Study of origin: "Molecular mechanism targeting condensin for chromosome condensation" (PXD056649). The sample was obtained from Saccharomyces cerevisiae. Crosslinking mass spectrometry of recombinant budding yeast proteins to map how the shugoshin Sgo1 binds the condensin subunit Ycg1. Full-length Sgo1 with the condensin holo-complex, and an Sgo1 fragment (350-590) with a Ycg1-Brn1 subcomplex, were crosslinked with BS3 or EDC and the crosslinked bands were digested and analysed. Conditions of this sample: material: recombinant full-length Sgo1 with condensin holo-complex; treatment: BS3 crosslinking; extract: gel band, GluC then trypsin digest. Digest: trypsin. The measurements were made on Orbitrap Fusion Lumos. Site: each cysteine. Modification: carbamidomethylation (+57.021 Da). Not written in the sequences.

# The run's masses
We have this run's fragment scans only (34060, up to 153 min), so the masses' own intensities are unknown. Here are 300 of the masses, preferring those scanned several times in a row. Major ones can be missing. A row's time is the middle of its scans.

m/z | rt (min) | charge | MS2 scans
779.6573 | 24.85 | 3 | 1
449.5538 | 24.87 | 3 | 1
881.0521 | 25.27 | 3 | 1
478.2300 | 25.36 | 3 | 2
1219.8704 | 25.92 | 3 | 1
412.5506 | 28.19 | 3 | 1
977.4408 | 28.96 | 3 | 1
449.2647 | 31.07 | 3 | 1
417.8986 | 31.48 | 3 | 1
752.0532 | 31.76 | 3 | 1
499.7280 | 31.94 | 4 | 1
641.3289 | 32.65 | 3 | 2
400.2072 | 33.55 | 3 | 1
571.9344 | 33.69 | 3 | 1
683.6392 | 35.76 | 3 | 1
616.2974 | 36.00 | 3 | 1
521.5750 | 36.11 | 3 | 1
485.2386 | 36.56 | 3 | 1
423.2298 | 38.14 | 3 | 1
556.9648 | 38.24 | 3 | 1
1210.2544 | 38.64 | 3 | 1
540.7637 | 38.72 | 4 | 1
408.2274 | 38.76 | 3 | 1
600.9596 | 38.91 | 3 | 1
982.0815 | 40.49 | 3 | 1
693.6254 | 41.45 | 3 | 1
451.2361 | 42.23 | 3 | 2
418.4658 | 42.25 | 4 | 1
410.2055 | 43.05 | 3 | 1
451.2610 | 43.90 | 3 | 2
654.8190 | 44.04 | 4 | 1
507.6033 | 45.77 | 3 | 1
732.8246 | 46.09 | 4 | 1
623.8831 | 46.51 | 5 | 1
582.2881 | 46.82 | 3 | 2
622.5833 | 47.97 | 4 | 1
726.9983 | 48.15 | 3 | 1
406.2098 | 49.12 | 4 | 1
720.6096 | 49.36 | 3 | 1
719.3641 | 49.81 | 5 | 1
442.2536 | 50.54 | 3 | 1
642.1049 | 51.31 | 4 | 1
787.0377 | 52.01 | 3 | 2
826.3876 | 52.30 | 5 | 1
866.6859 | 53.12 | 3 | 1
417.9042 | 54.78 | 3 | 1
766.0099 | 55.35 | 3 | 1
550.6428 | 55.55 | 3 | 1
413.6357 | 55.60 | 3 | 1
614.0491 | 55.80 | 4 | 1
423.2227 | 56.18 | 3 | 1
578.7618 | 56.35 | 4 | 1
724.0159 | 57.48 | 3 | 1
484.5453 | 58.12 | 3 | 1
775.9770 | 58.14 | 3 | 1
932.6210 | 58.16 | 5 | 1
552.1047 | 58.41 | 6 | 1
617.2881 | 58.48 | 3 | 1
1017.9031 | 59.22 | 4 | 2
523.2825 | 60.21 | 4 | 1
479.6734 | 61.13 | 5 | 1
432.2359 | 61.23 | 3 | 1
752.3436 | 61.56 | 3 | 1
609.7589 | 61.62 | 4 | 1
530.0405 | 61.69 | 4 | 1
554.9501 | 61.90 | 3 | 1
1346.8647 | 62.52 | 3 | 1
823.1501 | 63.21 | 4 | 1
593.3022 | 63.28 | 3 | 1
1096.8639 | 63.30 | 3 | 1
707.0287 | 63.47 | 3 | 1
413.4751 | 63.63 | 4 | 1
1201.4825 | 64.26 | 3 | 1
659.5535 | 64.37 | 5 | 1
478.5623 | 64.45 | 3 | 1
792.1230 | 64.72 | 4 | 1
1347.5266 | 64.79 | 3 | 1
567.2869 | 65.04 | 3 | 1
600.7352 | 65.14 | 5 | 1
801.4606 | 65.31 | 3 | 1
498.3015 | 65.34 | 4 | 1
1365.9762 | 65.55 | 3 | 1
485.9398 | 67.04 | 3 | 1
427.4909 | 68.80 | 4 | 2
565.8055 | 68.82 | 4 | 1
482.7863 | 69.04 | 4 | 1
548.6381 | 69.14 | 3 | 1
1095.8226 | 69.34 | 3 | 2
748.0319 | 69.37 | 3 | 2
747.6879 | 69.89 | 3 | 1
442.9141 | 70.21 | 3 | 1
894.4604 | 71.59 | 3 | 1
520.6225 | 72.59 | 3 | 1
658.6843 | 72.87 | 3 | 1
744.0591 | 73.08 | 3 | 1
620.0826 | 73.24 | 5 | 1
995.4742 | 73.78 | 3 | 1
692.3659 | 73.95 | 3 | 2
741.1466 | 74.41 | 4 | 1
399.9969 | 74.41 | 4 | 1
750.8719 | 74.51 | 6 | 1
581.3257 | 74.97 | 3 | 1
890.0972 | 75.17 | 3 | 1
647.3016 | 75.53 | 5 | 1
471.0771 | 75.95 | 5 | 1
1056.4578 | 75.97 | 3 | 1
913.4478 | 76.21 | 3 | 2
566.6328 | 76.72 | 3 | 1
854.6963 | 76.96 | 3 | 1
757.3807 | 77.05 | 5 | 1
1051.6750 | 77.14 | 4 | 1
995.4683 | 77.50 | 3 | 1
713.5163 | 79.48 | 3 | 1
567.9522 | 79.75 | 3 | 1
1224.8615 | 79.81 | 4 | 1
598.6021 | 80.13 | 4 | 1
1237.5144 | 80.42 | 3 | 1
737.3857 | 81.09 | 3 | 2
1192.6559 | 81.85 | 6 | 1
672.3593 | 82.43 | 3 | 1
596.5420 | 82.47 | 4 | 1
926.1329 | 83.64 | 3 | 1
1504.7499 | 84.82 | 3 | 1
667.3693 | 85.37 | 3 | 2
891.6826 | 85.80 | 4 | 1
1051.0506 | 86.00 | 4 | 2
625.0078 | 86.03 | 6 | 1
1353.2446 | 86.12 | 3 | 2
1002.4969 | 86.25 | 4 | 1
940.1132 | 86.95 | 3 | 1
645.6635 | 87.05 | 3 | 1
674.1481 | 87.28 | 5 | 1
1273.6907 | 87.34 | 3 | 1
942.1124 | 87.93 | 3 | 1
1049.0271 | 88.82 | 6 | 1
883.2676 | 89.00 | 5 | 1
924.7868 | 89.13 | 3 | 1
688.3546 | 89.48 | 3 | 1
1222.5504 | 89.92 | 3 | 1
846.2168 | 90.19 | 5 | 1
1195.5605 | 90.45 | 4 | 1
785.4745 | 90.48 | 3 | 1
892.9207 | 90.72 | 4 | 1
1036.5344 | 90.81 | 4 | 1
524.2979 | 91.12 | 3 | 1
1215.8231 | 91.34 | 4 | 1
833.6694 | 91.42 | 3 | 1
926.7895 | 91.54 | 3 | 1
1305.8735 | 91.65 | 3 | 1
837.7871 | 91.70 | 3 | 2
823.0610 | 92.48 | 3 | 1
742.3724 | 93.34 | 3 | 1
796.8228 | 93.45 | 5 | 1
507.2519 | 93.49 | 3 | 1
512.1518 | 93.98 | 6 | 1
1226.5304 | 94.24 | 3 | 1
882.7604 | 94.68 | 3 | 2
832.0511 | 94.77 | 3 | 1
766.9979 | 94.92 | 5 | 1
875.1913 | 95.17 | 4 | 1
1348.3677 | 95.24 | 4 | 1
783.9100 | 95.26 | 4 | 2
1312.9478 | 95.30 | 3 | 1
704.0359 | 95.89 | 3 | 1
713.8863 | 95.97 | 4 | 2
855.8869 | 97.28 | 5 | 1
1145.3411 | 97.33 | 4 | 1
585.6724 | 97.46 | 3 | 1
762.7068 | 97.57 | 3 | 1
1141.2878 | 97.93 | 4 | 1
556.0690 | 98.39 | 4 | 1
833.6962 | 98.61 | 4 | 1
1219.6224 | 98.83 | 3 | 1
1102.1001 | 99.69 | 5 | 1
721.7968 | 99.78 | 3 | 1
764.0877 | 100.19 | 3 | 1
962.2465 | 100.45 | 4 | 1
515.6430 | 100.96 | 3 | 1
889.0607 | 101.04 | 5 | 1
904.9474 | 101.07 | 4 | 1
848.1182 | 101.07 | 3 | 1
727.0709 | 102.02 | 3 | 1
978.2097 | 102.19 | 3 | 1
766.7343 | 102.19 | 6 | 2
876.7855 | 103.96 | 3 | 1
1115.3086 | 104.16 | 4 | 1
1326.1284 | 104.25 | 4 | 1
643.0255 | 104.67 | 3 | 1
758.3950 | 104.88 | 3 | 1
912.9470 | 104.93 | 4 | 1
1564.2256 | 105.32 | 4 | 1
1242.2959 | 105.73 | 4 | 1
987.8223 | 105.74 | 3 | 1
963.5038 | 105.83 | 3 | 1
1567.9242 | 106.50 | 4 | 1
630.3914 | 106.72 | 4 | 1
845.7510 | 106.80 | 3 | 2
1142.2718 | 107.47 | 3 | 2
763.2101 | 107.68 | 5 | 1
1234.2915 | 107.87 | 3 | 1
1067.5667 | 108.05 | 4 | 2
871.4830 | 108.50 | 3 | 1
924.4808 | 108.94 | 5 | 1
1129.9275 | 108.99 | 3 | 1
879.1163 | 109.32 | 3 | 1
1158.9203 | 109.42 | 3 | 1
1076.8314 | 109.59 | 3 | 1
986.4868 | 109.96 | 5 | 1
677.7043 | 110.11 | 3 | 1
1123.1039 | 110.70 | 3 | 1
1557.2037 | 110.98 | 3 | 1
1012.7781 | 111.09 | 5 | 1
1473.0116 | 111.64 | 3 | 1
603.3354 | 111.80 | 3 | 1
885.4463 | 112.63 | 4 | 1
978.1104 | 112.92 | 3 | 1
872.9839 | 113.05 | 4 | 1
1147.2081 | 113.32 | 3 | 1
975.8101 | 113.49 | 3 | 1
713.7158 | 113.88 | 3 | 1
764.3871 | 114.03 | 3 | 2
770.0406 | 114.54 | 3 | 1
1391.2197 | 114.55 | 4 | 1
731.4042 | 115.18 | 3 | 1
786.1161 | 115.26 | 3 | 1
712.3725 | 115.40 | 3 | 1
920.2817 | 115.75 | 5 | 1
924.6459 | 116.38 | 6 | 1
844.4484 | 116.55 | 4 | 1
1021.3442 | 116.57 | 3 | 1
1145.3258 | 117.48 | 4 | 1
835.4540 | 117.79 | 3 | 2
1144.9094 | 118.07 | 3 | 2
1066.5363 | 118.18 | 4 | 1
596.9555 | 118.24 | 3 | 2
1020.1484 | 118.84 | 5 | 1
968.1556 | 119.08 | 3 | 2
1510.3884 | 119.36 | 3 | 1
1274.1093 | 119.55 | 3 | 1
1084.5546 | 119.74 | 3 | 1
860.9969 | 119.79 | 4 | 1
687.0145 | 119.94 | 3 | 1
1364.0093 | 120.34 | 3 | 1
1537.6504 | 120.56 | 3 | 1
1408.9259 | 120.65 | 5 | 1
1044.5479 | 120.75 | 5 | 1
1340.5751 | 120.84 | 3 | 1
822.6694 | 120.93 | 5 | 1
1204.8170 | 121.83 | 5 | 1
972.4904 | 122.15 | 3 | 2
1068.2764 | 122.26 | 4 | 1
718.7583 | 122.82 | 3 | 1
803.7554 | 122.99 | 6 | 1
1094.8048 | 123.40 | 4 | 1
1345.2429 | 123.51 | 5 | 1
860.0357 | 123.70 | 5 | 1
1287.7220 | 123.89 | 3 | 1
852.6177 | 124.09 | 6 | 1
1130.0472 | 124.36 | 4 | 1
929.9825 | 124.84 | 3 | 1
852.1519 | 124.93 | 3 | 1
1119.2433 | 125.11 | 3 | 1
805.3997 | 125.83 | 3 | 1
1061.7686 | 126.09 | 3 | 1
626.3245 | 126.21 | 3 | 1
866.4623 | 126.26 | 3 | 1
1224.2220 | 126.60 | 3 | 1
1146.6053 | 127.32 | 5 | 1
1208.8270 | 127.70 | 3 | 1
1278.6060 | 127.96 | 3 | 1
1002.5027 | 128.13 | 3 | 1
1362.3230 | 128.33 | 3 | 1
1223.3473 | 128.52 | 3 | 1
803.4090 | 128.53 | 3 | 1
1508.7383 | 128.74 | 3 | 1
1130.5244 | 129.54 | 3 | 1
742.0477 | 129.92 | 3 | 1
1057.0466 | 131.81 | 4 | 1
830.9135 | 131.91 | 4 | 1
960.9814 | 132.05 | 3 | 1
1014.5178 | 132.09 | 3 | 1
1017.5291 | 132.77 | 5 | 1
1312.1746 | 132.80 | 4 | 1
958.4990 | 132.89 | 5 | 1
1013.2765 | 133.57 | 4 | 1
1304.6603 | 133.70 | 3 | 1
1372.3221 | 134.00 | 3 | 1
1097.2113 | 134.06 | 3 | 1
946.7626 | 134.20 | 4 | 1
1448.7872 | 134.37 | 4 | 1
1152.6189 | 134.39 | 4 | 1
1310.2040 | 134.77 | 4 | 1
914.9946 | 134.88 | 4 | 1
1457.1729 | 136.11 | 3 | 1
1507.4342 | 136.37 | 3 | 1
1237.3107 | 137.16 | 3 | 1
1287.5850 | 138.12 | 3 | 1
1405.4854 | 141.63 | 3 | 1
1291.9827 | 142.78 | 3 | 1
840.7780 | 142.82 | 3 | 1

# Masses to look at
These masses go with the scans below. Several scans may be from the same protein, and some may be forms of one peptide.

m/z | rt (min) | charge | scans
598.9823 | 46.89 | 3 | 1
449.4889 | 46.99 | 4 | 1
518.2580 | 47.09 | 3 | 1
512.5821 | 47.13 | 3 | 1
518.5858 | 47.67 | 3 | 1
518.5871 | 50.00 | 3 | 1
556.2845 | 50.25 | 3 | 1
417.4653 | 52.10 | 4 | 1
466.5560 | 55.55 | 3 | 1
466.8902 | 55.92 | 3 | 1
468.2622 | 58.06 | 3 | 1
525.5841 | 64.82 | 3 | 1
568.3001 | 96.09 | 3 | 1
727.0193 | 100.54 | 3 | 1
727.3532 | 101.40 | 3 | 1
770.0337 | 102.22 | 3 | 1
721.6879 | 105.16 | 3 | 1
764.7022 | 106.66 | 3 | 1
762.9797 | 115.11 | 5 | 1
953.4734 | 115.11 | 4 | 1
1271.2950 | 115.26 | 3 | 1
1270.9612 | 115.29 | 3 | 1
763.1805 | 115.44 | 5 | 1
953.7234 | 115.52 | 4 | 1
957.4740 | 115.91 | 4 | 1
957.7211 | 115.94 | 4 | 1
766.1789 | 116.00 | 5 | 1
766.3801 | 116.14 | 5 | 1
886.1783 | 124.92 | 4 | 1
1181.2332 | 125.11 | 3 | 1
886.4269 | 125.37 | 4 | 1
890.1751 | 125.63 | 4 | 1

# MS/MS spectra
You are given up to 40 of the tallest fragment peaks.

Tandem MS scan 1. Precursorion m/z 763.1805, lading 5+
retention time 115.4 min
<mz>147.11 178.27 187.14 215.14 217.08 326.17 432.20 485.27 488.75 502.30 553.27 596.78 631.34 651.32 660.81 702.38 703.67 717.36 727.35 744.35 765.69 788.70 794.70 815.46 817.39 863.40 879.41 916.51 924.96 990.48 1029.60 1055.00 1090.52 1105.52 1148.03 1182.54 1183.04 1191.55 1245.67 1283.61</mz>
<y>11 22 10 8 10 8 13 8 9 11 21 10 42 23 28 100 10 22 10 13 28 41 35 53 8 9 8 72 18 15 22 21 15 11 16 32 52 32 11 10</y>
Peak labels:
147.11	y1
502.30	y4
631.34	y5
702.38	y6
815.46	y7
916.51	y8
1029.60	y9
1245.67	y11
651.32	b5
326.17	b5^2
863.40	b7
432.20	b7^2
488.75	b8^2
1105.52	b9
553.27	b9^2
596.78	b10^2
660.81	b11^2
717.36	b12^2
924.96	b16^2
990.48	b17^2
1055.00	b18^2
703.67	b18^3
1090.52	b19^2
727.35	b19^3
1148.03	b20^2
765.69	b20^3
1191.55	b21^2
794.70	b21^3
1283.61	b23^2
485.27	y4-17
1182.54	b21-18^2
1183.04	b21-17^2
187.14	int(LT-28)
215.14	int(LT)
217.08	int(ES)
Ranked matches:
#1 LRDHEPDLESQISKAEMEADSLASELTLAEQQVK isolated at M+1 (near certain, 99%)

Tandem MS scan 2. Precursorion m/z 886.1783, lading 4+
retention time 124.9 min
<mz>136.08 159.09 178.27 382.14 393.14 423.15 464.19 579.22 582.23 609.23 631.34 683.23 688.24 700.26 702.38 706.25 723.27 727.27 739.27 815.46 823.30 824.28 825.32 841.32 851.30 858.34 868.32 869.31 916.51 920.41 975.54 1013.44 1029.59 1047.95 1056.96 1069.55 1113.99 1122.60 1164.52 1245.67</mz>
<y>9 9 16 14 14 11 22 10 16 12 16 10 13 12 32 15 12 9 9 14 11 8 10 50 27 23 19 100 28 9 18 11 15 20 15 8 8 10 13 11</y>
Peak labels:
631.34	y5
702.38	y6
815.46	y7
916.51	y8
1029.59	y9
1245.67	y11
382.14	b3
1164.52	b10
920.41	b16^2
1013.44	b18^2
1056.96	b19^2
1047.95	b19-18^2
Ranked matches:
#1 DHEPDLESQISKAEMEADSLASELTLAEQQVK (very likely, 90%)

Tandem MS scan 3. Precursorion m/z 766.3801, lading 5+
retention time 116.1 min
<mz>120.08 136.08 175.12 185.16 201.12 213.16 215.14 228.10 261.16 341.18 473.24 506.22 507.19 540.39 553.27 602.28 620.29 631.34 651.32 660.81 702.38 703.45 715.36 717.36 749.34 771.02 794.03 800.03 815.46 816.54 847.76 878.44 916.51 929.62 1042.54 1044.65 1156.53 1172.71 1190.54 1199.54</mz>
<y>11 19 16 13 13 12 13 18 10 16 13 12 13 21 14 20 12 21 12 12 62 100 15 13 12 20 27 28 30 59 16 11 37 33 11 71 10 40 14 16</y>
Peak labels:
631.34	y5
702.38	y6
815.46	y7
916.51	y8
651.32	b5
553.27	b9^2
660.81	b11^2
717.36	b12^2
771.02	b20^3
1199.54	b21^2
800.03	b21^3
1190.54	b21-18^2
Ranked matches:
#1 LRDHEPDLESQISKAEM(ox)EADSLASELTLAEQQVK isolated at M+1 (very likely, 90%)

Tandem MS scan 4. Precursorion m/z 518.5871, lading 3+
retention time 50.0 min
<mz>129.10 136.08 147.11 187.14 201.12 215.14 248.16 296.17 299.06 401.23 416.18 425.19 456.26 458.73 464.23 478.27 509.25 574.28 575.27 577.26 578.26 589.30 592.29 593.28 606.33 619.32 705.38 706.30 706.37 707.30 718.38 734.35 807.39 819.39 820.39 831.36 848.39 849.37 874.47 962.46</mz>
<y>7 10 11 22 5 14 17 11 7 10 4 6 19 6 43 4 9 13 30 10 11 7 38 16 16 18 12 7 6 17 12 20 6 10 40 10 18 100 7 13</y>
Peak labels:
147.11	y1
248.16	y2
464.23	y4
592.29	y5
705.38	y6
456.26	b4
619.32	b5
734.35	b6
849.37	b7
425.19	b7^2
962.46	b8
129.10	y1-18
574.28	y5-18
575.27	y5-17
831.36	b7-18
416.18	b7-18^2
136.08	immonium Y
Ranked matches:
#1 LRGEYN(deam)DLQSETK (near certain, 99%)

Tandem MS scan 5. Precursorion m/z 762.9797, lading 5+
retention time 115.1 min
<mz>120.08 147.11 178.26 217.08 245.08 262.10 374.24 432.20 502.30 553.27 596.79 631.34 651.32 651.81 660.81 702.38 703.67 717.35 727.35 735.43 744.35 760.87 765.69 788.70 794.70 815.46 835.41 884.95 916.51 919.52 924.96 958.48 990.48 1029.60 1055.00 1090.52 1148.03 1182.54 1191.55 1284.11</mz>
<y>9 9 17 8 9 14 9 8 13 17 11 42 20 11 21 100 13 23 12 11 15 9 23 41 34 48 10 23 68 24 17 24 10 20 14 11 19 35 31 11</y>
Against scan 2, this peptide measures about 269.18 Da heavier. Shared peaks include scan 2's y5, y6, y7, y8 and y9. Shifted by that mass, divided by the ion's charge: that scan's b3 to 651.32 (b5 here), b16^2 to 1055.00 (b18^2 here), b18^2 to 1148.03 (b20^2 here), b19^2 to 1191.55 (b21^2 here).
Peak labels:
147.11	y1
374.24	y3
502.30	y4
631.34	y5
702.38	y6
815.46	y7
916.51	y8
1029.60	y9
651.32	b5
432.20	b7^2
553.27	b9^2
596.79	b10^2
660.81	b11^2
717.35	b12^2
760.87	b13^2
924.96	b16^2
990.48	b17^2
1055.00	b18^2
703.67	b18^3
1090.52	b19^2
727.35	b19^3
1148.03	b20^2
765.69	b20^3
1191.55	b21^2
794.70	b21^3
958.48	b8-18
651.81	b11-18^2
1182.54	b21-18^2
217.08	int(ES)
Ranked matches:
#1 LRDHEPDLESQISKAEMEADSLASELTLAEQQVK (near certain, 99%)

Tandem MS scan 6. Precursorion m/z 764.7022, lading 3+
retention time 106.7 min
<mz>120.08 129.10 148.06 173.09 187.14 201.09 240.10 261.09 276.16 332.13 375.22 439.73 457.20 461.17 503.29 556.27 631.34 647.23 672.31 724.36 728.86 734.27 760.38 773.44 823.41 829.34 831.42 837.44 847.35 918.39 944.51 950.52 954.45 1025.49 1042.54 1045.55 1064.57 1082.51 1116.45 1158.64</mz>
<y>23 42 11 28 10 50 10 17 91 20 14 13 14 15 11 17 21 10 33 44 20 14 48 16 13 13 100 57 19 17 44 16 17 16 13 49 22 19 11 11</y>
Peak labels:
148.06	y1
276.16	y2
375.22	y3
503.29	y4
631.34	y5
760.38	y6
831.42	y7
944.51	y8
1045.55	y9
1158.64	y10
201.09	b2
332.13	b3
461.17	b4
647.23	b6
734.27	b7
847.35	b8
918.39	b9
829.34	b8-18
1116.45	b11-18
173.09	a2
261.09	int(EM)
457.20	int(AEQQ)
Ranked matches:
#1 AEMEADSLASELTLAEQQVKE (near certain, 99%)

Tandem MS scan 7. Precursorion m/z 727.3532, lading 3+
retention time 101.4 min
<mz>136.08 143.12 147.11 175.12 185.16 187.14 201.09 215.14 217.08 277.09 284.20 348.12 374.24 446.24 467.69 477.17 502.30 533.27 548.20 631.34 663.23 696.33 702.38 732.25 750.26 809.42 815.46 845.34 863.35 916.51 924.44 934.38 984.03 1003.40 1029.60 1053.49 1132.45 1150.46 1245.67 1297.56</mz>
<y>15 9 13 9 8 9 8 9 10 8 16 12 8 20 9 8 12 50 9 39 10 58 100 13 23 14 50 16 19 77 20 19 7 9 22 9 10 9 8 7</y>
Peak labels:
147.11	y1
374.24	y3
502.30	y4
631.34	y5
702.38	y6
815.46	y7
916.51	y8
1029.60	y9
1245.67	y11
201.09	b2
348.12	b3
477.17	b4
548.20	b5
663.23	b6
750.26	b7
863.35	b8
934.38	b9
1150.46	b11
732.25	b7-18
845.34	b8-18
1003.40	b10-18
1132.45	b11-18
187.14	int(LT-28)
215.14	int(LT)
217.08	int(SE)
277.09	int(EM(ox))
Ranked matches:
#1 AEM(ox)EADSLASELTLAEQQVK isolated at M+1 (near certain, 99%)

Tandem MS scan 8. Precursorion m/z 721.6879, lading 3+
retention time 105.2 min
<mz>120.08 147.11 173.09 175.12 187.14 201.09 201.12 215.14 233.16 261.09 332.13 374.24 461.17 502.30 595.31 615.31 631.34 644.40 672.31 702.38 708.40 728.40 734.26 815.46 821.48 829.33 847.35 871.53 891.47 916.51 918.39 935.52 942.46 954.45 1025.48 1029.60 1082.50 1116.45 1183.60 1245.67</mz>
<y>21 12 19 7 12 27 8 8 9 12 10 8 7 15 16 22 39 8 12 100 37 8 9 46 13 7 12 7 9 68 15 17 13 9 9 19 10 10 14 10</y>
Against scan 6, this peptide measures about 129.04 Da lighter. Shared peaks include scan 6's b2, b3, b4, b7, b8 and b9. Shifted by that mass: scan 6's y2 to 147.11 (y1 here), y4 to 374.24 (y3 here), y5 to 502.30 (y4 here), y6 to 631.34 (y5 here), y7 to 702.38 (y6 here).
Peak labels:
147.11	y1
374.24	y3
502.30	y4
631.34	y5
702.38	y6
815.46	y7
916.51	y8
1029.60	y9
1245.67	y11
201.09	b2
332.13	b3
461.17	b4
734.26	b7
847.35	b8
918.39	b9
829.33	b8-18
1116.45	b11-18
173.09	a2
187.14	int(LT-28)
201.12	int(SL)
215.14	int(LT)
261.09	int(EM)
Ranked matches:
#1 AEMEADSLASELTLAEQQVK (near certain, 99%)
Likely interfering peptide: KRFDEFMAGFNIISM(ox)TLK, charge 3, m/z 722.04; its peaks: y5 595.31, y6 708.40, y7 821.48, y8 935.52, b7 954.45, b8 1025.48

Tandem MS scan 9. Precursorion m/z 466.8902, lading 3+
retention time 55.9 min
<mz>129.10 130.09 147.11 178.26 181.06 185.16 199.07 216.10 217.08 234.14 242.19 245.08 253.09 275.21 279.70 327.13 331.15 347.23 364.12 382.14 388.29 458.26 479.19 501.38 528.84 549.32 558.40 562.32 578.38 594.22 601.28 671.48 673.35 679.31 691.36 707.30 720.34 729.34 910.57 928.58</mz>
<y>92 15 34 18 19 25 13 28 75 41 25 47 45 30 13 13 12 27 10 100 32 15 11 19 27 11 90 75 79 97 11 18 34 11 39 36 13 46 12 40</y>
Peak labels:
147.11	y1
234.14	y2
347.23	y3
562.32	y5
691.36	y6
253.09	b2
382.14	b3
479.19	b4
594.22	b5
707.30	b6
129.10	y1-18
130.09	y1-17
458.26	y4-17
673.35	y6-18
364.12	b3-18
679.31	a6
199.07	int(ES-18)
216.10	int(SQ)
217.08	int(ES)
Ranked matches:
#1 DHEPDLESQISK isolated at M+1 (near certain, 99%)

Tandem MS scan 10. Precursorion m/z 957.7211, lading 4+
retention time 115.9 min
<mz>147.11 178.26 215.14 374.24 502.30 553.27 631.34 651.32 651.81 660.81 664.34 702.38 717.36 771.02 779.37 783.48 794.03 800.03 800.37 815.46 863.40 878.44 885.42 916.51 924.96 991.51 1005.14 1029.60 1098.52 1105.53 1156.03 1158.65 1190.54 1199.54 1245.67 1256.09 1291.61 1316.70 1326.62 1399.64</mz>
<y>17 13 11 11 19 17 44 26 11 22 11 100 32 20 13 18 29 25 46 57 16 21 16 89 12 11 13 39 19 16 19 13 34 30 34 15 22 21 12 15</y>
Peak labels:
147.11	y1
374.24	y3
502.30	y4
631.34	y5
702.38	y6
815.46	y7
916.51	y8
1029.60	y9
1158.65	y10
1245.67	y11
1316.70	y12
651.32	b5
863.40	b7
1105.53	b9
553.27	b9^2
660.81	b11^2
717.36	b12^2
924.96	b16^2
1098.52	b19^2
1156.03	b20^2
771.02	b20^3
1199.54	b21^2
800.03	b21^3
1256.09	b22^2
1291.61	b23^2
1399.64	b25^2
651.81	b11-18^2
1190.54	b21-18^2
215.14	int(LT)
800.37	b21^3 isotope
Ranked matches:
#1 LRDHEPDLESQISKAEM(ox)EADSLASELTLAEQQVK isolated at M+1 (near certain, 99%)

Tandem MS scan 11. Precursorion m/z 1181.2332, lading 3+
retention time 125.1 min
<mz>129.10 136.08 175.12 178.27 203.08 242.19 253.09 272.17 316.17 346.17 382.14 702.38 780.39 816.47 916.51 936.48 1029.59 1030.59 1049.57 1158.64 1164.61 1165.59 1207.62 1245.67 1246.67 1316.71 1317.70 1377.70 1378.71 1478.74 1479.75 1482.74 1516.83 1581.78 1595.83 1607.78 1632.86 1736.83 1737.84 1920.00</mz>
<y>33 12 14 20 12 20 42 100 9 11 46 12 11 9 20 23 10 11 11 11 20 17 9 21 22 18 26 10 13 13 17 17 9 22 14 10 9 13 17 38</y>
Same neutral mass as scan 2, in a different charge state and at about the same time. Shared peaks include scan 2's b3, y6, y8, y9 and y11.
Peak labels:
316.17	y5^2
702.38	y6
916.51	y8
1029.59	y9
1158.64	y10
1245.67	y11
1316.71	y12
1516.83	y14
253.09	b2
382.14	b3
129.10	y1-18
1030.59	y9 isotope
1246.67	y11 isotope
1317.70	y12 isotope
Ranked matches:
#1 DHEPDLESQISKAEMEADSLASELTLAEQQVK (very likely, 90%)

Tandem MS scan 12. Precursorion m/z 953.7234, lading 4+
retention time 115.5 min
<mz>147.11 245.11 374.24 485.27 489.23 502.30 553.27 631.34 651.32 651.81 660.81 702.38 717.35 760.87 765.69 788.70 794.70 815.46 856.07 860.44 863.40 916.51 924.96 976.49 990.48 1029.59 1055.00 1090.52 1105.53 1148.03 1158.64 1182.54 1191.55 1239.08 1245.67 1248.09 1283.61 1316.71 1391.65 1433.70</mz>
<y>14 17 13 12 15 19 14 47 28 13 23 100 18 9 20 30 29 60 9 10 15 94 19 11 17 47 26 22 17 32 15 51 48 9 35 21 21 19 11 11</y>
Peak labels:
147.11	y1
374.24	y3
502.30	y4
631.34	y5
702.38	y6
815.46	y7
916.51	y8
1029.59	y9
1158.64	y10
1245.67	y11
1316.71	y12
651.32	b5
863.40	b7
976.49	b8
1105.53	b9
553.27	b9^2
660.81	b11^2
1433.70	b12
717.35	b12^2
760.87	b13^2
860.44	b15^2
924.96	b16^2
990.48	b17^2
1055.00	b18^2
1090.52	b19^2
1148.03	b20^2
765.69	b20^3
1191.55	b21^2
794.70	b21^3
1248.09	b22^2
1283.61	b23^2
856.07	b23^3
1391.65	b25^2
485.27	y4-17
651.81	b11-18^2
1182.54	b21-18^2
1239.08	b22-18^2
Ranked matches:
#1 LRDHEPDLESQISKAEMEADSLASELTLAEQQVK isolated at M+1 (near certain, 99%)

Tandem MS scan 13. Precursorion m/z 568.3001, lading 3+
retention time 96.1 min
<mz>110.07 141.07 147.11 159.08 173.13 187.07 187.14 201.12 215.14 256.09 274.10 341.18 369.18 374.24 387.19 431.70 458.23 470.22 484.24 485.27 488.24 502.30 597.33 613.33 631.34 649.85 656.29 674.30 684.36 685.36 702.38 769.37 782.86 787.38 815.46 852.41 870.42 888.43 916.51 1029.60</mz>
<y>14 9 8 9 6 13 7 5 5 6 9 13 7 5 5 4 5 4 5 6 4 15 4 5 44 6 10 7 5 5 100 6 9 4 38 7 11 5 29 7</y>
Against scan 8, this peptide measures about 460.16 Da lighter. The peaks in common include that scan's y1, y3, y4, y5, y6, y7, y8 and y9. Shifted by that mass: scan 8's b7 to 274.10 (b3 here), b8 to 387.19 (b4 here), b9 to 458.23 (b5 here).
Peak labels:
147.11	y1
374.24	y3
502.30	y4
631.34	y5
702.38	y6
815.46	y7
916.51	y8
1029.60	y9
187.07	b2
274.10	b3
387.19	b4
458.23	b5
674.30	b7
787.38	b8
888.43	b9
485.27	y4-17
613.33	y5-18
684.36	y6-18
685.36	y6-17
649.85	y12-18^2
256.09	b3-18
369.18	b4-18
656.29	b7-18
769.37	b8-18
870.42	b9-18
159.08	a2
173.13	int(SL-28)
187.14	int(LT-28)
201.12	int(SL)
215.14	int(LT)
Ranked matches:
#1 ADSLASELTLAEQQVK (near certain, 99%)

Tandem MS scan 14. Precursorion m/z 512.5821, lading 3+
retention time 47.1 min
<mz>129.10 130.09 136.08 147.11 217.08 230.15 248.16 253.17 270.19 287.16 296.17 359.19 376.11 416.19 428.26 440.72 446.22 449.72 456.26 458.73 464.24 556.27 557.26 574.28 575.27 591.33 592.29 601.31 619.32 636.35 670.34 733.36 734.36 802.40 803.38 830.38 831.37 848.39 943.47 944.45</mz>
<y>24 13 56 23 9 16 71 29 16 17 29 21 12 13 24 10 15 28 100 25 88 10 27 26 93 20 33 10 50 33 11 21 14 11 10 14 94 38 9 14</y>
Peak labels:
147.11	y1
248.16	y2
464.24	y4
592.29	y5
270.19	b2
456.26	b4
619.32	b5
831.37	b7
416.19	b7^2
944.45	b8
129.10	y1-18
130.09	y1-17
230.15	y2-18
359.19	y3-18
446.22	y4-18
574.28	y5-18
575.27	y5-17
802.40	y7-18
803.38	y7-17
253.17	b2-17
601.31	b5-18
428.26	a4
591.33	a5
217.08	int(SE)
376.11	int(YN(-nh3)D)
136.08	immonium Y
Ranked matches:
#1 LRGEYN(-nh3)DLQSETK (toss-up, 50%)
#2 LRGEYNDLQ(-nh3)SETK (long shot, 10%)
#3 another sequence or form (toss-up, 40%)

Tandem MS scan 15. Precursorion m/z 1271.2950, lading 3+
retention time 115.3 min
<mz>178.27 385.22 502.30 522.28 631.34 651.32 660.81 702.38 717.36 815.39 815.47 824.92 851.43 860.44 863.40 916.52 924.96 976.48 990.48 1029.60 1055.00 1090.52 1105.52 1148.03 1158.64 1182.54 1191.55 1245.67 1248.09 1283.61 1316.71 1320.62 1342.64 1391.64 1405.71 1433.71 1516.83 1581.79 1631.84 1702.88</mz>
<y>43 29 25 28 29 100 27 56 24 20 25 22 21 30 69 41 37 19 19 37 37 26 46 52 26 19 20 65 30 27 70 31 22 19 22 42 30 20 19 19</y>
Peak labels:
502.30	y4
631.34	y5
702.38	y6
916.52	y8
1029.60	y9
1158.64	y10
1245.67	y11
1316.71	y12
1516.83	y14
1631.84	y15
1702.88	y16
385.22	b3
522.28	b4
651.32	b5
863.40	b7
976.48	b8
1105.52	b9
1320.62	b11
660.81	b11^2
1433.71	b12
717.36	b12^2
824.92	b14^2
860.44	b15^2
924.96	b16^2
990.48	b17^2
1055.00	b18^2
1090.52	b19^2
1148.03	b20^2
1191.55	b21^2
1248.09	b22^2
1283.61	b23^2
1391.64	b25^2
851.43	b15-18^2
1182.54	b21-18^2
1405.71	a12
Ranked matches:
#1 LRDHEPDLESQISKAEMEADSLASELTLAEQQVK isolated at M+1 (near certain, 99%)

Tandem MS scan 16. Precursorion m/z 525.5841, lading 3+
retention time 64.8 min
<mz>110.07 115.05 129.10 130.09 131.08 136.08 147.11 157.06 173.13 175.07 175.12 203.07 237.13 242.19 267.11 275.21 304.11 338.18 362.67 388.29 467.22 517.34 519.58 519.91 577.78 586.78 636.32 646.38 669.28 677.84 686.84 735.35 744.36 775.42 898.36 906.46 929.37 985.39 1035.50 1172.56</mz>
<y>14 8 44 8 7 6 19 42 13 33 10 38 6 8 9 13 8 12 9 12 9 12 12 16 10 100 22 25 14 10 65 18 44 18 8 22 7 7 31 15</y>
Peak labels:
147.11	y1
275.21	y2
388.29	y3
517.34	y4
646.38	y5
775.42	y6
906.46	y7
1035.50	y8
1172.56	y9
586.78	y9^2
636.32	y10^2
686.84	y11^2
744.36	y12^2
203.07	b2
304.11	b3
669.28	b6
929.37	b8
129.10	y1-18
130.09	y1-17
577.78	y9-18^2
677.84	y11-18^2
735.35	y12-18^2
175.07	a2
519.58	precursor-18^3
237.13	int(VH)
242.19	int(LK)
267.11	int(HE)
338.18	int(TVH)
467.22	int(TVHE)
110.07	immonium H
519.91	precursor-18^3 isotope
Ranked matches:
#1 SDTVHEMEEELKK (near certain, 99%)

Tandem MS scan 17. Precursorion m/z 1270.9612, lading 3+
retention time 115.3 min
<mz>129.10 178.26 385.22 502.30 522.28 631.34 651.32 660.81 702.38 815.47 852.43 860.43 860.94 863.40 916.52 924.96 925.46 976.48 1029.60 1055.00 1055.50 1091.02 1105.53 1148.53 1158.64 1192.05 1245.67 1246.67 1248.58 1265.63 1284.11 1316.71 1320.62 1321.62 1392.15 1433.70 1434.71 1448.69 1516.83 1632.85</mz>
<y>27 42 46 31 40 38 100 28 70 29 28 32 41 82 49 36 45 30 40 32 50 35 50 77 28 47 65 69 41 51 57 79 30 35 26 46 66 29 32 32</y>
Same neutral mass as scan 5, in a different charge state and at about the same time. Shared peaks include scan 5's b16^2, b18^2, y4, y5, y6, y7, y8 and y9.
Peak labels:
502.30	y4
631.34	y5
702.38	y6
815.47	y7
916.52	y8
1029.60	y9
1158.64	y10
1245.67	y11
1316.71	y12
1516.83	y14
385.22	b3
522.28	b4
651.32	b5
863.40	b7
976.48	b8
1105.53	b9
1320.62	b11
660.81	b11^2
1433.70	b12
860.43	b15^2
924.96	b16^2
1055.00	b18^2
129.10	y1-18
860.94	b15^2 isotope
925.46	b16^2 isotope
1055.50	b18^2 isotope
1246.67	y11 isotope
1321.62	b11 isotope
1434.71	b12 isotope
Ranked matches:
#1 LRDHEPDLESQISKAEMEADSLASELTLAEQQVK (near certain, 99%)

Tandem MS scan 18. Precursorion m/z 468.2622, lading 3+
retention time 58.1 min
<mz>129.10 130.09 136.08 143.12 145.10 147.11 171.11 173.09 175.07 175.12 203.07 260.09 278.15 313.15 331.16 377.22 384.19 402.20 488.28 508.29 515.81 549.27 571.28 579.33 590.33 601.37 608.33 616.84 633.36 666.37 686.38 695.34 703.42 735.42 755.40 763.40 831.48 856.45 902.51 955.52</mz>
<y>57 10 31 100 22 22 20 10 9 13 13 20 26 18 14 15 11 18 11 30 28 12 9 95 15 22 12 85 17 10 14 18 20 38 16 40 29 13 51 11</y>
Peak labels:
147.11	y1
278.15	y2
377.22	y3
590.33	y5
703.42	y6
831.48	y7
902.51	y8
515.81	y9^2
616.84	y11^2
666.37	y12^2
171.11	b2
129.10	y1-18
130.09	y1-17
608.33	y11-17^2
143.12	a2
175.07	int(SD-28)
203.07	int(SD)
313.15	int(SDK-18)
331.16	int(SDK)
402.20	int(SDKA)
Ranked matches:
#1 AVSDKAQLNVVMK (near certain, 99%)

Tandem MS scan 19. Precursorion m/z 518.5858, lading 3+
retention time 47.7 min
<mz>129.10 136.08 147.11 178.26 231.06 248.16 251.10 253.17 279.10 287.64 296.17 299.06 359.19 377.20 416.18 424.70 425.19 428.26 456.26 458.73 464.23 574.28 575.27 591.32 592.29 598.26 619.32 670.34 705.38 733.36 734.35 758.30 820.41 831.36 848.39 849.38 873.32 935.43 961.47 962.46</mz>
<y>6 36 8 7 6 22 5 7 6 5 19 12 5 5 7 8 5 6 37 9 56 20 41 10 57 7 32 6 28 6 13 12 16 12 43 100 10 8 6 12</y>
The same precursor as scan 4, but 2 min earlier. Shared peaks include scan 4's b7, b7^2, b8, y1, y2, y4, y5 and y6.
Peak labels:
147.11	y1
248.16	y2
377.20	y3
464.23	y4
592.29	y5
705.38	y6
820.41	y7
935.43	y8
456.26	b4
619.32	b5
734.35	b6
849.38	b7
425.19	b7^2
962.46	b8
129.10	y1-18
359.19	y3-18
574.28	y5-18
575.27	y5-17
287.64	y5-18^2
253.17	b2-17
831.36	b7-18
416.18	b7-18^2
428.26	a4
591.32	a5
231.06	int(N(deam)D)
251.10	int(YN(deam)-28)
279.10	int(YN(deam))
136.08	immonium Y
Ranked matches:
#1 LRGEYN(deam)DLQSETK (near certain, 99%)

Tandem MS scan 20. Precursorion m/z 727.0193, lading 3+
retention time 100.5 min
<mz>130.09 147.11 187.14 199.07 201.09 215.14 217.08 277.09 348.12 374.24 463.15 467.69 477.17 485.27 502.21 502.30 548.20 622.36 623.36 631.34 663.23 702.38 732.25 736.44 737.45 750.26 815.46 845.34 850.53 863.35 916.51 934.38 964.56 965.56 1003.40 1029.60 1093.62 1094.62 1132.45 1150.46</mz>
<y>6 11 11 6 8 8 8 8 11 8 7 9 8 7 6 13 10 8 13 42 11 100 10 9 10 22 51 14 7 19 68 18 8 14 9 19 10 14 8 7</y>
Relative to scan 8, this peptide measures about 15.99 Da heavier. Shared peaks include scan 8's y1, y3, y4, y5, y6, y7, y8 and y9. Moved by the same mass: that scan's b3 to 348.12, b4 to 477.17, b7 to 750.26, b8 to 863.35, b9 to 934.38.
Peak labels:
147.11	y1
374.24	y3
502.30	y4
631.34	y5
702.38	y6
815.46	y7
916.51	y8
1029.60	y9
201.09	b2
348.12	b3
477.17	b4
548.20	b5
663.23	b6
750.26	b7
863.35	b8
934.38	b9
1150.46	b11
130.09	y1-17
485.27	y4-17
732.25	b7-18
845.34	b8-18
1003.40	b10-18
1132.45	b11-18
187.14	int(LT-28)
199.07	int(SE-18)
215.14	int(LT)
217.08	int(SE)
277.09	int(EM(ox))
463.15	int(M(ox)EAD)
Ranked matches:
#1 AEM(ox)EADSLASELTLAEQQVK (near certain, 99%)

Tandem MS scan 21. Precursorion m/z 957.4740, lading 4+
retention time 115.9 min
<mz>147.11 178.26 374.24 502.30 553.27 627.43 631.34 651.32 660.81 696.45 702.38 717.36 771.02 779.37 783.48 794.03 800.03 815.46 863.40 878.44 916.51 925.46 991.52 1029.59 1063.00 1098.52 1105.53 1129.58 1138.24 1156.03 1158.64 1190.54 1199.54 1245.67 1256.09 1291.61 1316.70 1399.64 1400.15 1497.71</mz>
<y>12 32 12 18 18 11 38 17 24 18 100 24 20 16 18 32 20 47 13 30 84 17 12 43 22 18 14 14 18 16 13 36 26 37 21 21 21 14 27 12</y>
Against scan 5, the neutral mass is about 16.00 Da heavier. Shared peaks include that scan's y1, y3, y4, y5, y6, y7, y8 and y9. Moved by the same mass, divided by the ion's charge: that scan's b18^2 to 1063.00, b19^2 to 1098.52, b20^2 to 1156.03, b20^3 to 771.02, b21^2 to 1199.54.
Peak labels:
147.11	y1
374.24	y3
502.30	y4
631.34	y5
702.38	y6
815.46	y7
916.51	y8
1029.59	y9
1158.64	y10
1245.67	y11
1316.70	y12
651.32	b5
863.40	b7
1105.53	b9
553.27	b9^2
660.81	b11^2
717.36	b12^2
1063.00	b18^2
1098.52	b19^2
1156.03	b20^2
771.02	b20^3
1199.54	b21^2
800.03	b21^3
1256.09	b22^2
1291.61	b23^2
1399.64	b25^2
1190.54	b21-18^2
1497.71	b27-18^2
1400.15	b25^2 isotope
Ranked matches:
#1 LRDHEPDLESQISKAEM(ox)EADSLASELTLAEQQVK (near certain, 99%)

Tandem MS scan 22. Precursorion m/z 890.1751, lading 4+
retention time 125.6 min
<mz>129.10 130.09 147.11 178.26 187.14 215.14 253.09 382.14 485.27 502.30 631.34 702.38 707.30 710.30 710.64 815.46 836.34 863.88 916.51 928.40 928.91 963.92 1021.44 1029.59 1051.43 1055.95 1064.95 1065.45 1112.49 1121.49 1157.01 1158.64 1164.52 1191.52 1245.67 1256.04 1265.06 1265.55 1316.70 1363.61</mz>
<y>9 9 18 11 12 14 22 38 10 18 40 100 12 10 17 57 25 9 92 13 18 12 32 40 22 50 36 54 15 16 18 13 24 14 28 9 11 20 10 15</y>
Compared with scan 2, this peptide measures about 15.99 Da heavier. Recurring here: scan 2's b3, b10, y5, y6, y7, y8, y9 and y11. Moved by the same mass, divided by the ion's charge: scan 2's b16^2 to 928.40, b18^2 to 1021.44, b19^2 to 1064.95.
Peak labels:
147.11	y1
502.30	y4
631.34	y5
702.38	y6
815.46	y7
916.51	y8
1029.59	y9
1158.64	y10
1245.67	y11
1316.70	y12
253.09	b2
382.14	b3
707.30	b6
836.34	b7
1051.43	b9
1164.52	b10
863.88	b15^2
928.40	b16^2
963.92	b17^2
1021.44	b18^2
1064.95	b19^2
710.30	b19^3
1121.49	b20^2
1157.01	b21^2
1265.06	b23^2
129.10	y1-18
130.09	y1-17
485.27	y4-17
1055.95	b19-18^2
1112.49	b20-18^2
1191.52	b22-18^2
1256.04	b23-18^2
1363.61	b25-17^2
187.14	int(LT-28)
215.14	int(LT)
710.64	b19^3 isotope
928.91	b16^2 isotope
1065.45	b19^2 isotope
1265.55	b23^2 isotope
Ranked matches:
#1 DHEPDLESQISKAEM(ox)EADSLASELTLAEQQVK (near certain, 99%)

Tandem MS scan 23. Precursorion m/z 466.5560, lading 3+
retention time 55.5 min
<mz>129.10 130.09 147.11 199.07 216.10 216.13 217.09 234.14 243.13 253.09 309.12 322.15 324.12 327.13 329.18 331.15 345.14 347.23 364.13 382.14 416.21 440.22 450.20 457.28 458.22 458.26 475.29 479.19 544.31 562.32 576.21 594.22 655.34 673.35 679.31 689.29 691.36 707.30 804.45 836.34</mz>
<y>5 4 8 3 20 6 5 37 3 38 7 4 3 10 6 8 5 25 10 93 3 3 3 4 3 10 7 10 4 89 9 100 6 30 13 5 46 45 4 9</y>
Compared with scan 22, this peptide measures about 2160.03 Da lighter. Recurring here: scan 22's b2, b3, b6, b7 and y1.
Peak labels:
147.11	y1
234.14	y2
347.23	y3
475.29	y4
562.32	y5
691.36	y6
804.45	y7
253.09	b2
382.14	b3
479.19	b4
594.22	b5
707.30	b6
836.34	b7
129.10	y1-18
130.09	y1-17
216.13	y2-18
457.28	y4-18
458.26	y4-17
544.31	y5-18
673.35	y6-18
364.13	b3-18
576.21	b5-18
689.29	b6-18
679.31	a6
216.10	int(SQ)
243.13	int(LE)
327.13	int(ESQ-18)
329.18	int(SQI)
345.14	int(ESQ)
416.21	int(SQIS)
458.22	int(LESQ)
Ranked matches:
#1 DHEPDLESQISK (near certain, 99%)

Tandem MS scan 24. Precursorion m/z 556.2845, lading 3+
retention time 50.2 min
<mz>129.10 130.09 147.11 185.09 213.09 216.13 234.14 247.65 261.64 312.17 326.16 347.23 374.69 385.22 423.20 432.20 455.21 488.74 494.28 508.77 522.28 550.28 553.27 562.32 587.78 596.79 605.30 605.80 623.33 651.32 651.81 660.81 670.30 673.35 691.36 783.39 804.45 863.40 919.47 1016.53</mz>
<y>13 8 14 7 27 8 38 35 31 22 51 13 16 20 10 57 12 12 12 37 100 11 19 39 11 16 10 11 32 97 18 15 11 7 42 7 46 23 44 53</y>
Relative to scan 23, the neutral mass is about 269.19 Da heavier. The peaks in common include that scan's y1, y2, y3, y5, y6 and y7. Moved by the same mass: scan 23's b2 to 522.28 (b4 here), b3 to 651.32 (b5 here), b5 to 863.40 (b7 here).
Peak labels:
147.11	y1
234.14	y2
347.23	y3
562.32	y5
691.36	y6
804.45	y7
919.47	y8
1016.53	y9
508.77	y9^2
385.22	b3
522.28	b4
261.64	b4^2
651.32	b5
326.16	b5^2
374.69	b6^2
863.40	b7
432.20	b7^2
488.74	b8^2
553.27	b9^2
596.79	b10^2
660.81	b11^2
129.10	y1-18
130.09	y1-17
216.13	y2-18
673.35	y6-18
423.20	b7-18^2
587.78	b10-18^2
651.81	b11-18^2
494.28	a4
623.33	a5
550.28	precursor-18^3
185.09	int(PD-28)
213.09	int(PD)
455.21	int(EPDL)
670.30	int(PDLESQ)
Ranked matches:
#1 LRDHEPDLESQISK (near certain, 99%)

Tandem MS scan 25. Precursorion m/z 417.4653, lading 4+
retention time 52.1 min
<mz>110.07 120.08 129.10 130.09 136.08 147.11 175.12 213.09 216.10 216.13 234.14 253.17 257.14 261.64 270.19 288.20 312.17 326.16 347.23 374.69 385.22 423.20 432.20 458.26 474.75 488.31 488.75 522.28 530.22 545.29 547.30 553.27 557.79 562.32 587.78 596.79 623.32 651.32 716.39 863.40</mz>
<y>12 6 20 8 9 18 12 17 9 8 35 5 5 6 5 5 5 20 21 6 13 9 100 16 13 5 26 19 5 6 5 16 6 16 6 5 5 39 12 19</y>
The same neutral mass as scan 24, in a different charge state, but 2 min later. Recurring here: that scan's b7^2, b8^2, b9^2, b10^2, y1, y2, y3 and y5.
Peak labels:
147.11	y1
234.14	y2
347.23	y3
562.32	y5
270.19	b2
385.22	b3
522.28	b4
261.64	b4^2
651.32	b5
326.16	b5^2
374.69	b6^2
863.40	b7
432.20	b7^2
488.75	b8^2
553.27	b9^2
596.79	b10^2
129.10	y1-18
130.09	y1-17
216.13	y2-18
458.26	y4-17
545.29	y5-17
253.17	b2-17
423.20	b7-18^2
587.78	b10-18^2
623.32	a5
213.09	int(PD)
216.10	int(SQ)
110.07	immonium H
Ranked matches:
#1 LRDHEPDLESQISK (near certain, 99%)

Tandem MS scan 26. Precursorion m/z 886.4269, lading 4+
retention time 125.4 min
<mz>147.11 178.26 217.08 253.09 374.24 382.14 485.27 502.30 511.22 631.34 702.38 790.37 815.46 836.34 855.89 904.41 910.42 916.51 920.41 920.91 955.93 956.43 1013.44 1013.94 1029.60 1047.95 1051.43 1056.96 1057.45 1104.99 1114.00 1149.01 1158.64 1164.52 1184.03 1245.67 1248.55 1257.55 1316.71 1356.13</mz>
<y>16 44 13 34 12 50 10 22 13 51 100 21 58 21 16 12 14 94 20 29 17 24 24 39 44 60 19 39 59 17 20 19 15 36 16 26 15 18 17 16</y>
Peak labels:
147.11	y1
374.24	y3
502.30	y4
631.34	y5
702.38	y6
815.46	y7
916.51	y8
1029.60	y9
1158.64	y10
1245.67	y11
1316.71	y12
253.09	b2
382.14	b3
836.34	b7
1051.43	b9
1164.52	b10
790.37	b14^2
855.89	b15^2
920.41	b16^2
955.93	b17^2
1013.44	b18^2
1056.96	b19^2
1149.01	b21^2
485.27	y4-17
1047.95	b19-18^2
1104.99	b20-17^2
1184.03	b22-17^2
1248.55	b23-17^2
217.08	int(ES)
920.91	b16^2 isotope
956.43	b17^2 isotope
1013.94	b18^2 isotope
1057.45	b19^2 isotope
Ranked matches:
#1 DHEPDLESQISKAEMEADSLASELTLAEQQVK isolated at M+1 (near certain, 99%)

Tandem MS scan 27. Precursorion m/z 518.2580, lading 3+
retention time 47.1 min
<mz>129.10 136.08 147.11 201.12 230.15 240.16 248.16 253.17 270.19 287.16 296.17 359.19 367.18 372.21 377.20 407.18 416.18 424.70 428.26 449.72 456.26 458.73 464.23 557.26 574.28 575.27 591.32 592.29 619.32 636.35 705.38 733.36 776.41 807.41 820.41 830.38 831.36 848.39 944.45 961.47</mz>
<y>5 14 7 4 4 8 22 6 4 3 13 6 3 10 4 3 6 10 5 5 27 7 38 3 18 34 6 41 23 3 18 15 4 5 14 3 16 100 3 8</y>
Compared with scan 19, this peptide measures about 0.98 Da lighter. Shared peaks include scan 19's b5, y1, y2, y3, y4, y5, y6 and y7. Moved by the same mass, divided by the ion's charge: scan 19's b6 to 733.36, b7 to 848.39, b7^2 to 424.70, b8 to 961.47.
Peak labels:
147.11	y1
248.16	y2
377.20	y3
464.23	y4
592.29	y5
705.38	y6
820.41	y7
270.19	b2
456.26	b4
619.32	b5
733.36	b6
367.18	b6^2
848.39	b7
424.70	b7^2
961.47	b8
129.10	y1-18
230.15	y2-18
359.19	y3-18
574.28	y5-18
575.27	y5-17
253.17	b2-17
830.38	b7-18
831.36	b7-17
416.18	b7-17^2
944.45	b8-17
428.26	a4
591.32	a5
136.08	immonium Y
Ranked matches:
#1 LRGEYNDLQSETK (near certain, 99%)

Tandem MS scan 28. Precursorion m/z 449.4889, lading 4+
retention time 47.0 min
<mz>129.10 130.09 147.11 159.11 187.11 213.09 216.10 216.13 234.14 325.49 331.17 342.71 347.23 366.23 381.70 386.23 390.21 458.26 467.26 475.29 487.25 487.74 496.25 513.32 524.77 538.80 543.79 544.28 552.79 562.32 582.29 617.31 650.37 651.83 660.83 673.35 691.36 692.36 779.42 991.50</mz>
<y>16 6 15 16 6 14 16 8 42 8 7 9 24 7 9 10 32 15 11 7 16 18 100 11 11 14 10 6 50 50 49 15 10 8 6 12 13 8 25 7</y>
Compared with scan 25, this peptide measures about 128.09 Da heavier. Shared peaks include that scan's y1, y2, y3 and y5. Moved by the same mass, divided by the ion's charge: that scan's b3 to 513.32 (b4 here), b4 to 650.37 (b5 here), b5 to 779.42 (b6 here), b5^2 to 390.21 (b6^2 here), b7 to 991.50 (b8 here).
Peak labels:
147.11	y1
234.14	y2
347.23	y3
475.29	y4
562.32	y5
691.36	y6
513.32	b4
650.37	b5
779.42	b6
390.21	b6^2
991.50	b8
496.25	b8^2
331.17	b8^3
552.79	b9^2
617.31	b10^2
660.83	b11^2
129.10	y1-18
130.09	y1-17
216.13	y2-18
458.26	y4-17
673.35	y6-18
381.70	b6-17^2
487.25	b8-18^2
487.74	b8-17^2
543.79	b9-18^2
544.28	b9-17^2
651.83	b11-18^2
213.09	int(PD)
216.10	int(SQ)
Ranked matches:
#1 KLRDHEPDLESQISK (near certain, 99%)

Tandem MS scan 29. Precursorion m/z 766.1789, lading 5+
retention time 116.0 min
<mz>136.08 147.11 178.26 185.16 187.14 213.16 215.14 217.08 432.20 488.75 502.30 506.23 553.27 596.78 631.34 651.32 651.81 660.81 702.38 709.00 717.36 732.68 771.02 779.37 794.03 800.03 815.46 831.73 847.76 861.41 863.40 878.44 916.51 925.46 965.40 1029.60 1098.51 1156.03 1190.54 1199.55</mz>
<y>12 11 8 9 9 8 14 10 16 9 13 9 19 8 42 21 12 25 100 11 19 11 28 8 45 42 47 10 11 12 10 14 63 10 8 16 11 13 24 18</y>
The same neutral mass as scan 21, at another charge and at about the same time. Shared peaks include scan 21's b21^3, y1, y4, y5, y6, y7, y8 and y9.
Peak labels:
147.11	y1
502.30	y4
631.34	y5
702.38	y6
815.46	y7
916.51	y8
1029.60	y9
651.32	b5
863.40	b7
432.20	b7^2
488.75	b8^2
553.27	b9^2
596.78	b10^2
660.81	b11^2
717.36	b12^2
709.00	b18^3
1098.51	b19^2
732.68	b19^3
1156.03	b20^2
771.02	b20^3
1199.55	b21^2
800.03	b21^3
861.41	b23^3
651.81	b11-18^2
1190.54	b21-18^2
187.14	int(LT-28)
215.14	int(LT)
217.08	int(ES)
Ranked matches:
#1 LRDHEPDLESQISKAEM(ox)EADSLASELTLAEQQVK (near certain, 99%)

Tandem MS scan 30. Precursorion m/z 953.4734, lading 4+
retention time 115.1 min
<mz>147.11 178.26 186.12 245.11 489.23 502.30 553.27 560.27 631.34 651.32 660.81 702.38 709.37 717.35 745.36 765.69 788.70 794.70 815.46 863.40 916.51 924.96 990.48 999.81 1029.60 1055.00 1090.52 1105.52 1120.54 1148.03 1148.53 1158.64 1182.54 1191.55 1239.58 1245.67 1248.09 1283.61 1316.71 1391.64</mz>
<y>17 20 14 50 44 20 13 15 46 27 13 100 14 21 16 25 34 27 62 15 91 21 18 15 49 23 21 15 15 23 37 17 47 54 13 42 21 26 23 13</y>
Same neutral mass as scan 5, at another charge and at about the same time. Shared peaks include that scan's b21^3, y1, y4, y5, y6, y7, y8 and y9.
Peak labels:
147.11	y1
502.30	y4
631.34	y5
702.38	y6
815.46	y7
916.51	y8
1029.60	y9
1158.64	y10
1245.67	y11
1316.71	y12
651.32	b5
863.40	b7
1105.52	b9
553.27	b9^2
660.81	b11^2
717.35	b12^2
924.96	b16^2
990.48	b17^2
1055.00	b18^2
1090.52	b19^2
1148.03	b20^2
765.69	b20^3
1191.55	b21^2
794.70	b21^3
1248.09	b22^2
1283.61	b23^2
1391.64	b25^2
1182.54	b21-18^2
1239.58	b22-17^2
1148.53	b20^2 isotope
Ranked matches:
#1 LRDHEPDLESQISKAEMEADSLASELTLAEQQVK (near certain, 99%)

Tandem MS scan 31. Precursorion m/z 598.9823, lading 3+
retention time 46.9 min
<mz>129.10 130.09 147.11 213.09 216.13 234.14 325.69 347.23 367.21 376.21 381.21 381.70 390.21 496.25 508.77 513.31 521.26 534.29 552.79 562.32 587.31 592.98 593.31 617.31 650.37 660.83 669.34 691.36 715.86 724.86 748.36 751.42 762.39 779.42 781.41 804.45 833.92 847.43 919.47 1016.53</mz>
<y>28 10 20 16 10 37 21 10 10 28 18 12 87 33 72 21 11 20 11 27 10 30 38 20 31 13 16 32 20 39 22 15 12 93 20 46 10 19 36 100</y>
Same neutral mass as scan 28, at another charge and at about the same time. Shared peaks include that scan's b9^2, b10^2, b11^2, y1, y2, y3, y5 and y6.
Peak labels:
147.11	y1
234.14	y2
347.23	y3
562.32	y5
691.36	y6
804.45	y7
919.47	y8
1016.53	y9
508.77	y9^2
833.92	y14^2
513.31	b4
650.37	b5
325.69	b5^2
779.42	b6
390.21	b6^2
496.25	b8^2
552.79	b9^2
617.31	b10^2
660.83	b11^2
724.86	b12^2
781.41	b13^2
129.10	y1-18
130.09	y1-17
216.13	y2-18
762.39	b6-17
381.21	b6-18^2
381.70	b6-17^2
715.86	b12-18^2
751.42	a6
592.98	precursor-18^3
593.31	precursor-17^3
213.09	int(PD)
Ranked matches:
#1 KLRDHEPDLESQISK (near certain, 99%)

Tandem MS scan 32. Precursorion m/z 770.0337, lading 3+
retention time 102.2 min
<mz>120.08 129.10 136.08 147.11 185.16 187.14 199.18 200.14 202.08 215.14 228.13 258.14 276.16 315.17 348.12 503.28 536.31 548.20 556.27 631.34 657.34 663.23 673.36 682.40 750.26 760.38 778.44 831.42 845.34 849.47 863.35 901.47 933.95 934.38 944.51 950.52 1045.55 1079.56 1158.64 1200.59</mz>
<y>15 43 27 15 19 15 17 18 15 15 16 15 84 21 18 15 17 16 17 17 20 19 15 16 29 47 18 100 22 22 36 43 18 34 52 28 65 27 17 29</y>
Against scan 6, this peptide measures about 15.99 Da heavier. The peaks in common include scan 6's y2, y4, y5, y6, y7, y8, y9 and y10. Moved by the same mass: that scan's b3 to 348.12, b6 to 663.23, b7 to 750.26, b8 to 863.35, b9 to 934.38.
Peak labels:
276.16	y2
503.28	y4
631.34	y5
760.38	y6
831.42	y7
944.51	y8
1045.55	y9
1158.64	y10
348.12	b3
548.20	b5
663.23	b6
750.26	b7
863.35	b8
934.38	b9
258.14	y2-18
845.34	b8-18
187.14	int(LT-28)
200.14	int(QV-28)
215.14	int(LT)
228.13	int(QV)
Ranked matches:
#1 AEM(ox)EADSLASELTLAEQQVKE (near certain, 99%)

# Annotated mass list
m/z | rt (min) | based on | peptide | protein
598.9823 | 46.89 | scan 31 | KLRDHEPDLESQISK | SMC4
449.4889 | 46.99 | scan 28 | KLRDHEPDLESQISK | SMC4
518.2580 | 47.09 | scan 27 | LRGEYNDLQSETK | SMC4
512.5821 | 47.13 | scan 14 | LRGEYN(-nh3)DLQSETK (only a guess) | SMC4, if the peptide is right
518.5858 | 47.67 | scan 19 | LRGEYN(deam)DLQSETK | SMC4
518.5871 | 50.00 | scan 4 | LRGEYN(deam)DLQSETK | SMC4
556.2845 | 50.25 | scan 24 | LRDHEPDLESQISK | SMC4
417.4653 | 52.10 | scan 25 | LRDHEPDLESQISK | SMC4
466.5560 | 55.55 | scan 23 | DHEPDLESQISK | SMC4
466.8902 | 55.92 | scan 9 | DHEPDLESQISK isolated at M+1 | SMC4
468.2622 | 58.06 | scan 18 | AVSDKAQLNVVMK | SMC4
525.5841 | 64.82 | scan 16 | SDTVHEMEEELKK | SMC4
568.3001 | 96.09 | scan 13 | ADSLASELTLAEQQVK | SMC4
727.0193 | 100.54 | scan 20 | AEM(ox)EADSLASELTLAEQQVK | SMC4
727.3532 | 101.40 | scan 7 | AEM(ox)EADSLASELTLAEQQVK isolated at M+1 | SMC4
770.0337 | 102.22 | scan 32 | AEM(ox)EADSLASELTLAEQQVKE | SMC4
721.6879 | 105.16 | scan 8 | AEMEADSLASELTLAEQQVK | SMC4
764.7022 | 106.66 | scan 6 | AEMEADSLASELTLAEQQVKE | SMC4
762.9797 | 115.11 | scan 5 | LRDHEPDLESQISKAEMEADSLASELTLAEQQVK | SMC4
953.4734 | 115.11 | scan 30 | LRDHEPDLESQISKAEMEADSLASELTLAEQQVK | SMC4
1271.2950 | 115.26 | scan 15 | LRDHEPDLESQISKAEMEADSLASELTLAEQQVK isolated at M+1 | SMC4
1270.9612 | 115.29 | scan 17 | LRDHEPDLESQISKAEMEADSLASELTLAEQQVK | SMC4
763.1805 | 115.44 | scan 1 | LRDHEPDLESQISKAEMEADSLASELTLAEQQVK isolated at M+1 | SMC4
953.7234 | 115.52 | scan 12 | LRDHEPDLESQISKAEMEADSLASELTLAEQQVK isolated at M+1 | SMC4
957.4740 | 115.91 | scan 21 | LRDHEPDLESQISKAEM(ox)EADSLASELTLAEQQVK | SMC4
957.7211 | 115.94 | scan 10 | LRDHEPDLESQISKAEM(ox)EADSLASELTLAEQQVK isolated at M+1 | SMC4
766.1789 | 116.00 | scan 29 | LRDHEPDLESQISKAEM(ox)EADSLASELTLAEQQVK | SMC4
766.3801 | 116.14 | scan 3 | LRDHEPDLESQISKAEM(ox)EADSLASELTLAEQQVK isolated at M+1 | SMC4
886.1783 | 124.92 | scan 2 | DHEPDLESQISKAEMEADSLASELTLAEQQVK | SMC4
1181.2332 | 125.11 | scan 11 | DHEPDLESQISKAEMEADSLASELTLAEQQVK | SMC4
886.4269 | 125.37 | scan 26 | DHEPDLESQISKAEMEADSLASELTLAEQQVK isolated at M+1 | SMC4
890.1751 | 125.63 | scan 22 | DHEPDLESQISKAEM(ox)EADSLASELTLAEQQVK | SMC4

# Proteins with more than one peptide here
- Scans 1, 2, 3, 4, 5, 6, 7, 8, 9, 10, 11, 12, 13, 15, 16, 17, 18, 19, 20, 21, 22, 23, 24, 25, 26, 27, 28, 29, 30, 31 and 32: 11 peptides of Structural maintenance of chromosomes protein 4 (SMC4, Q12267). These scans cover residues 869-916, 924-936 and 941-953 of its 1418 residues. Scan 14 may belong here too.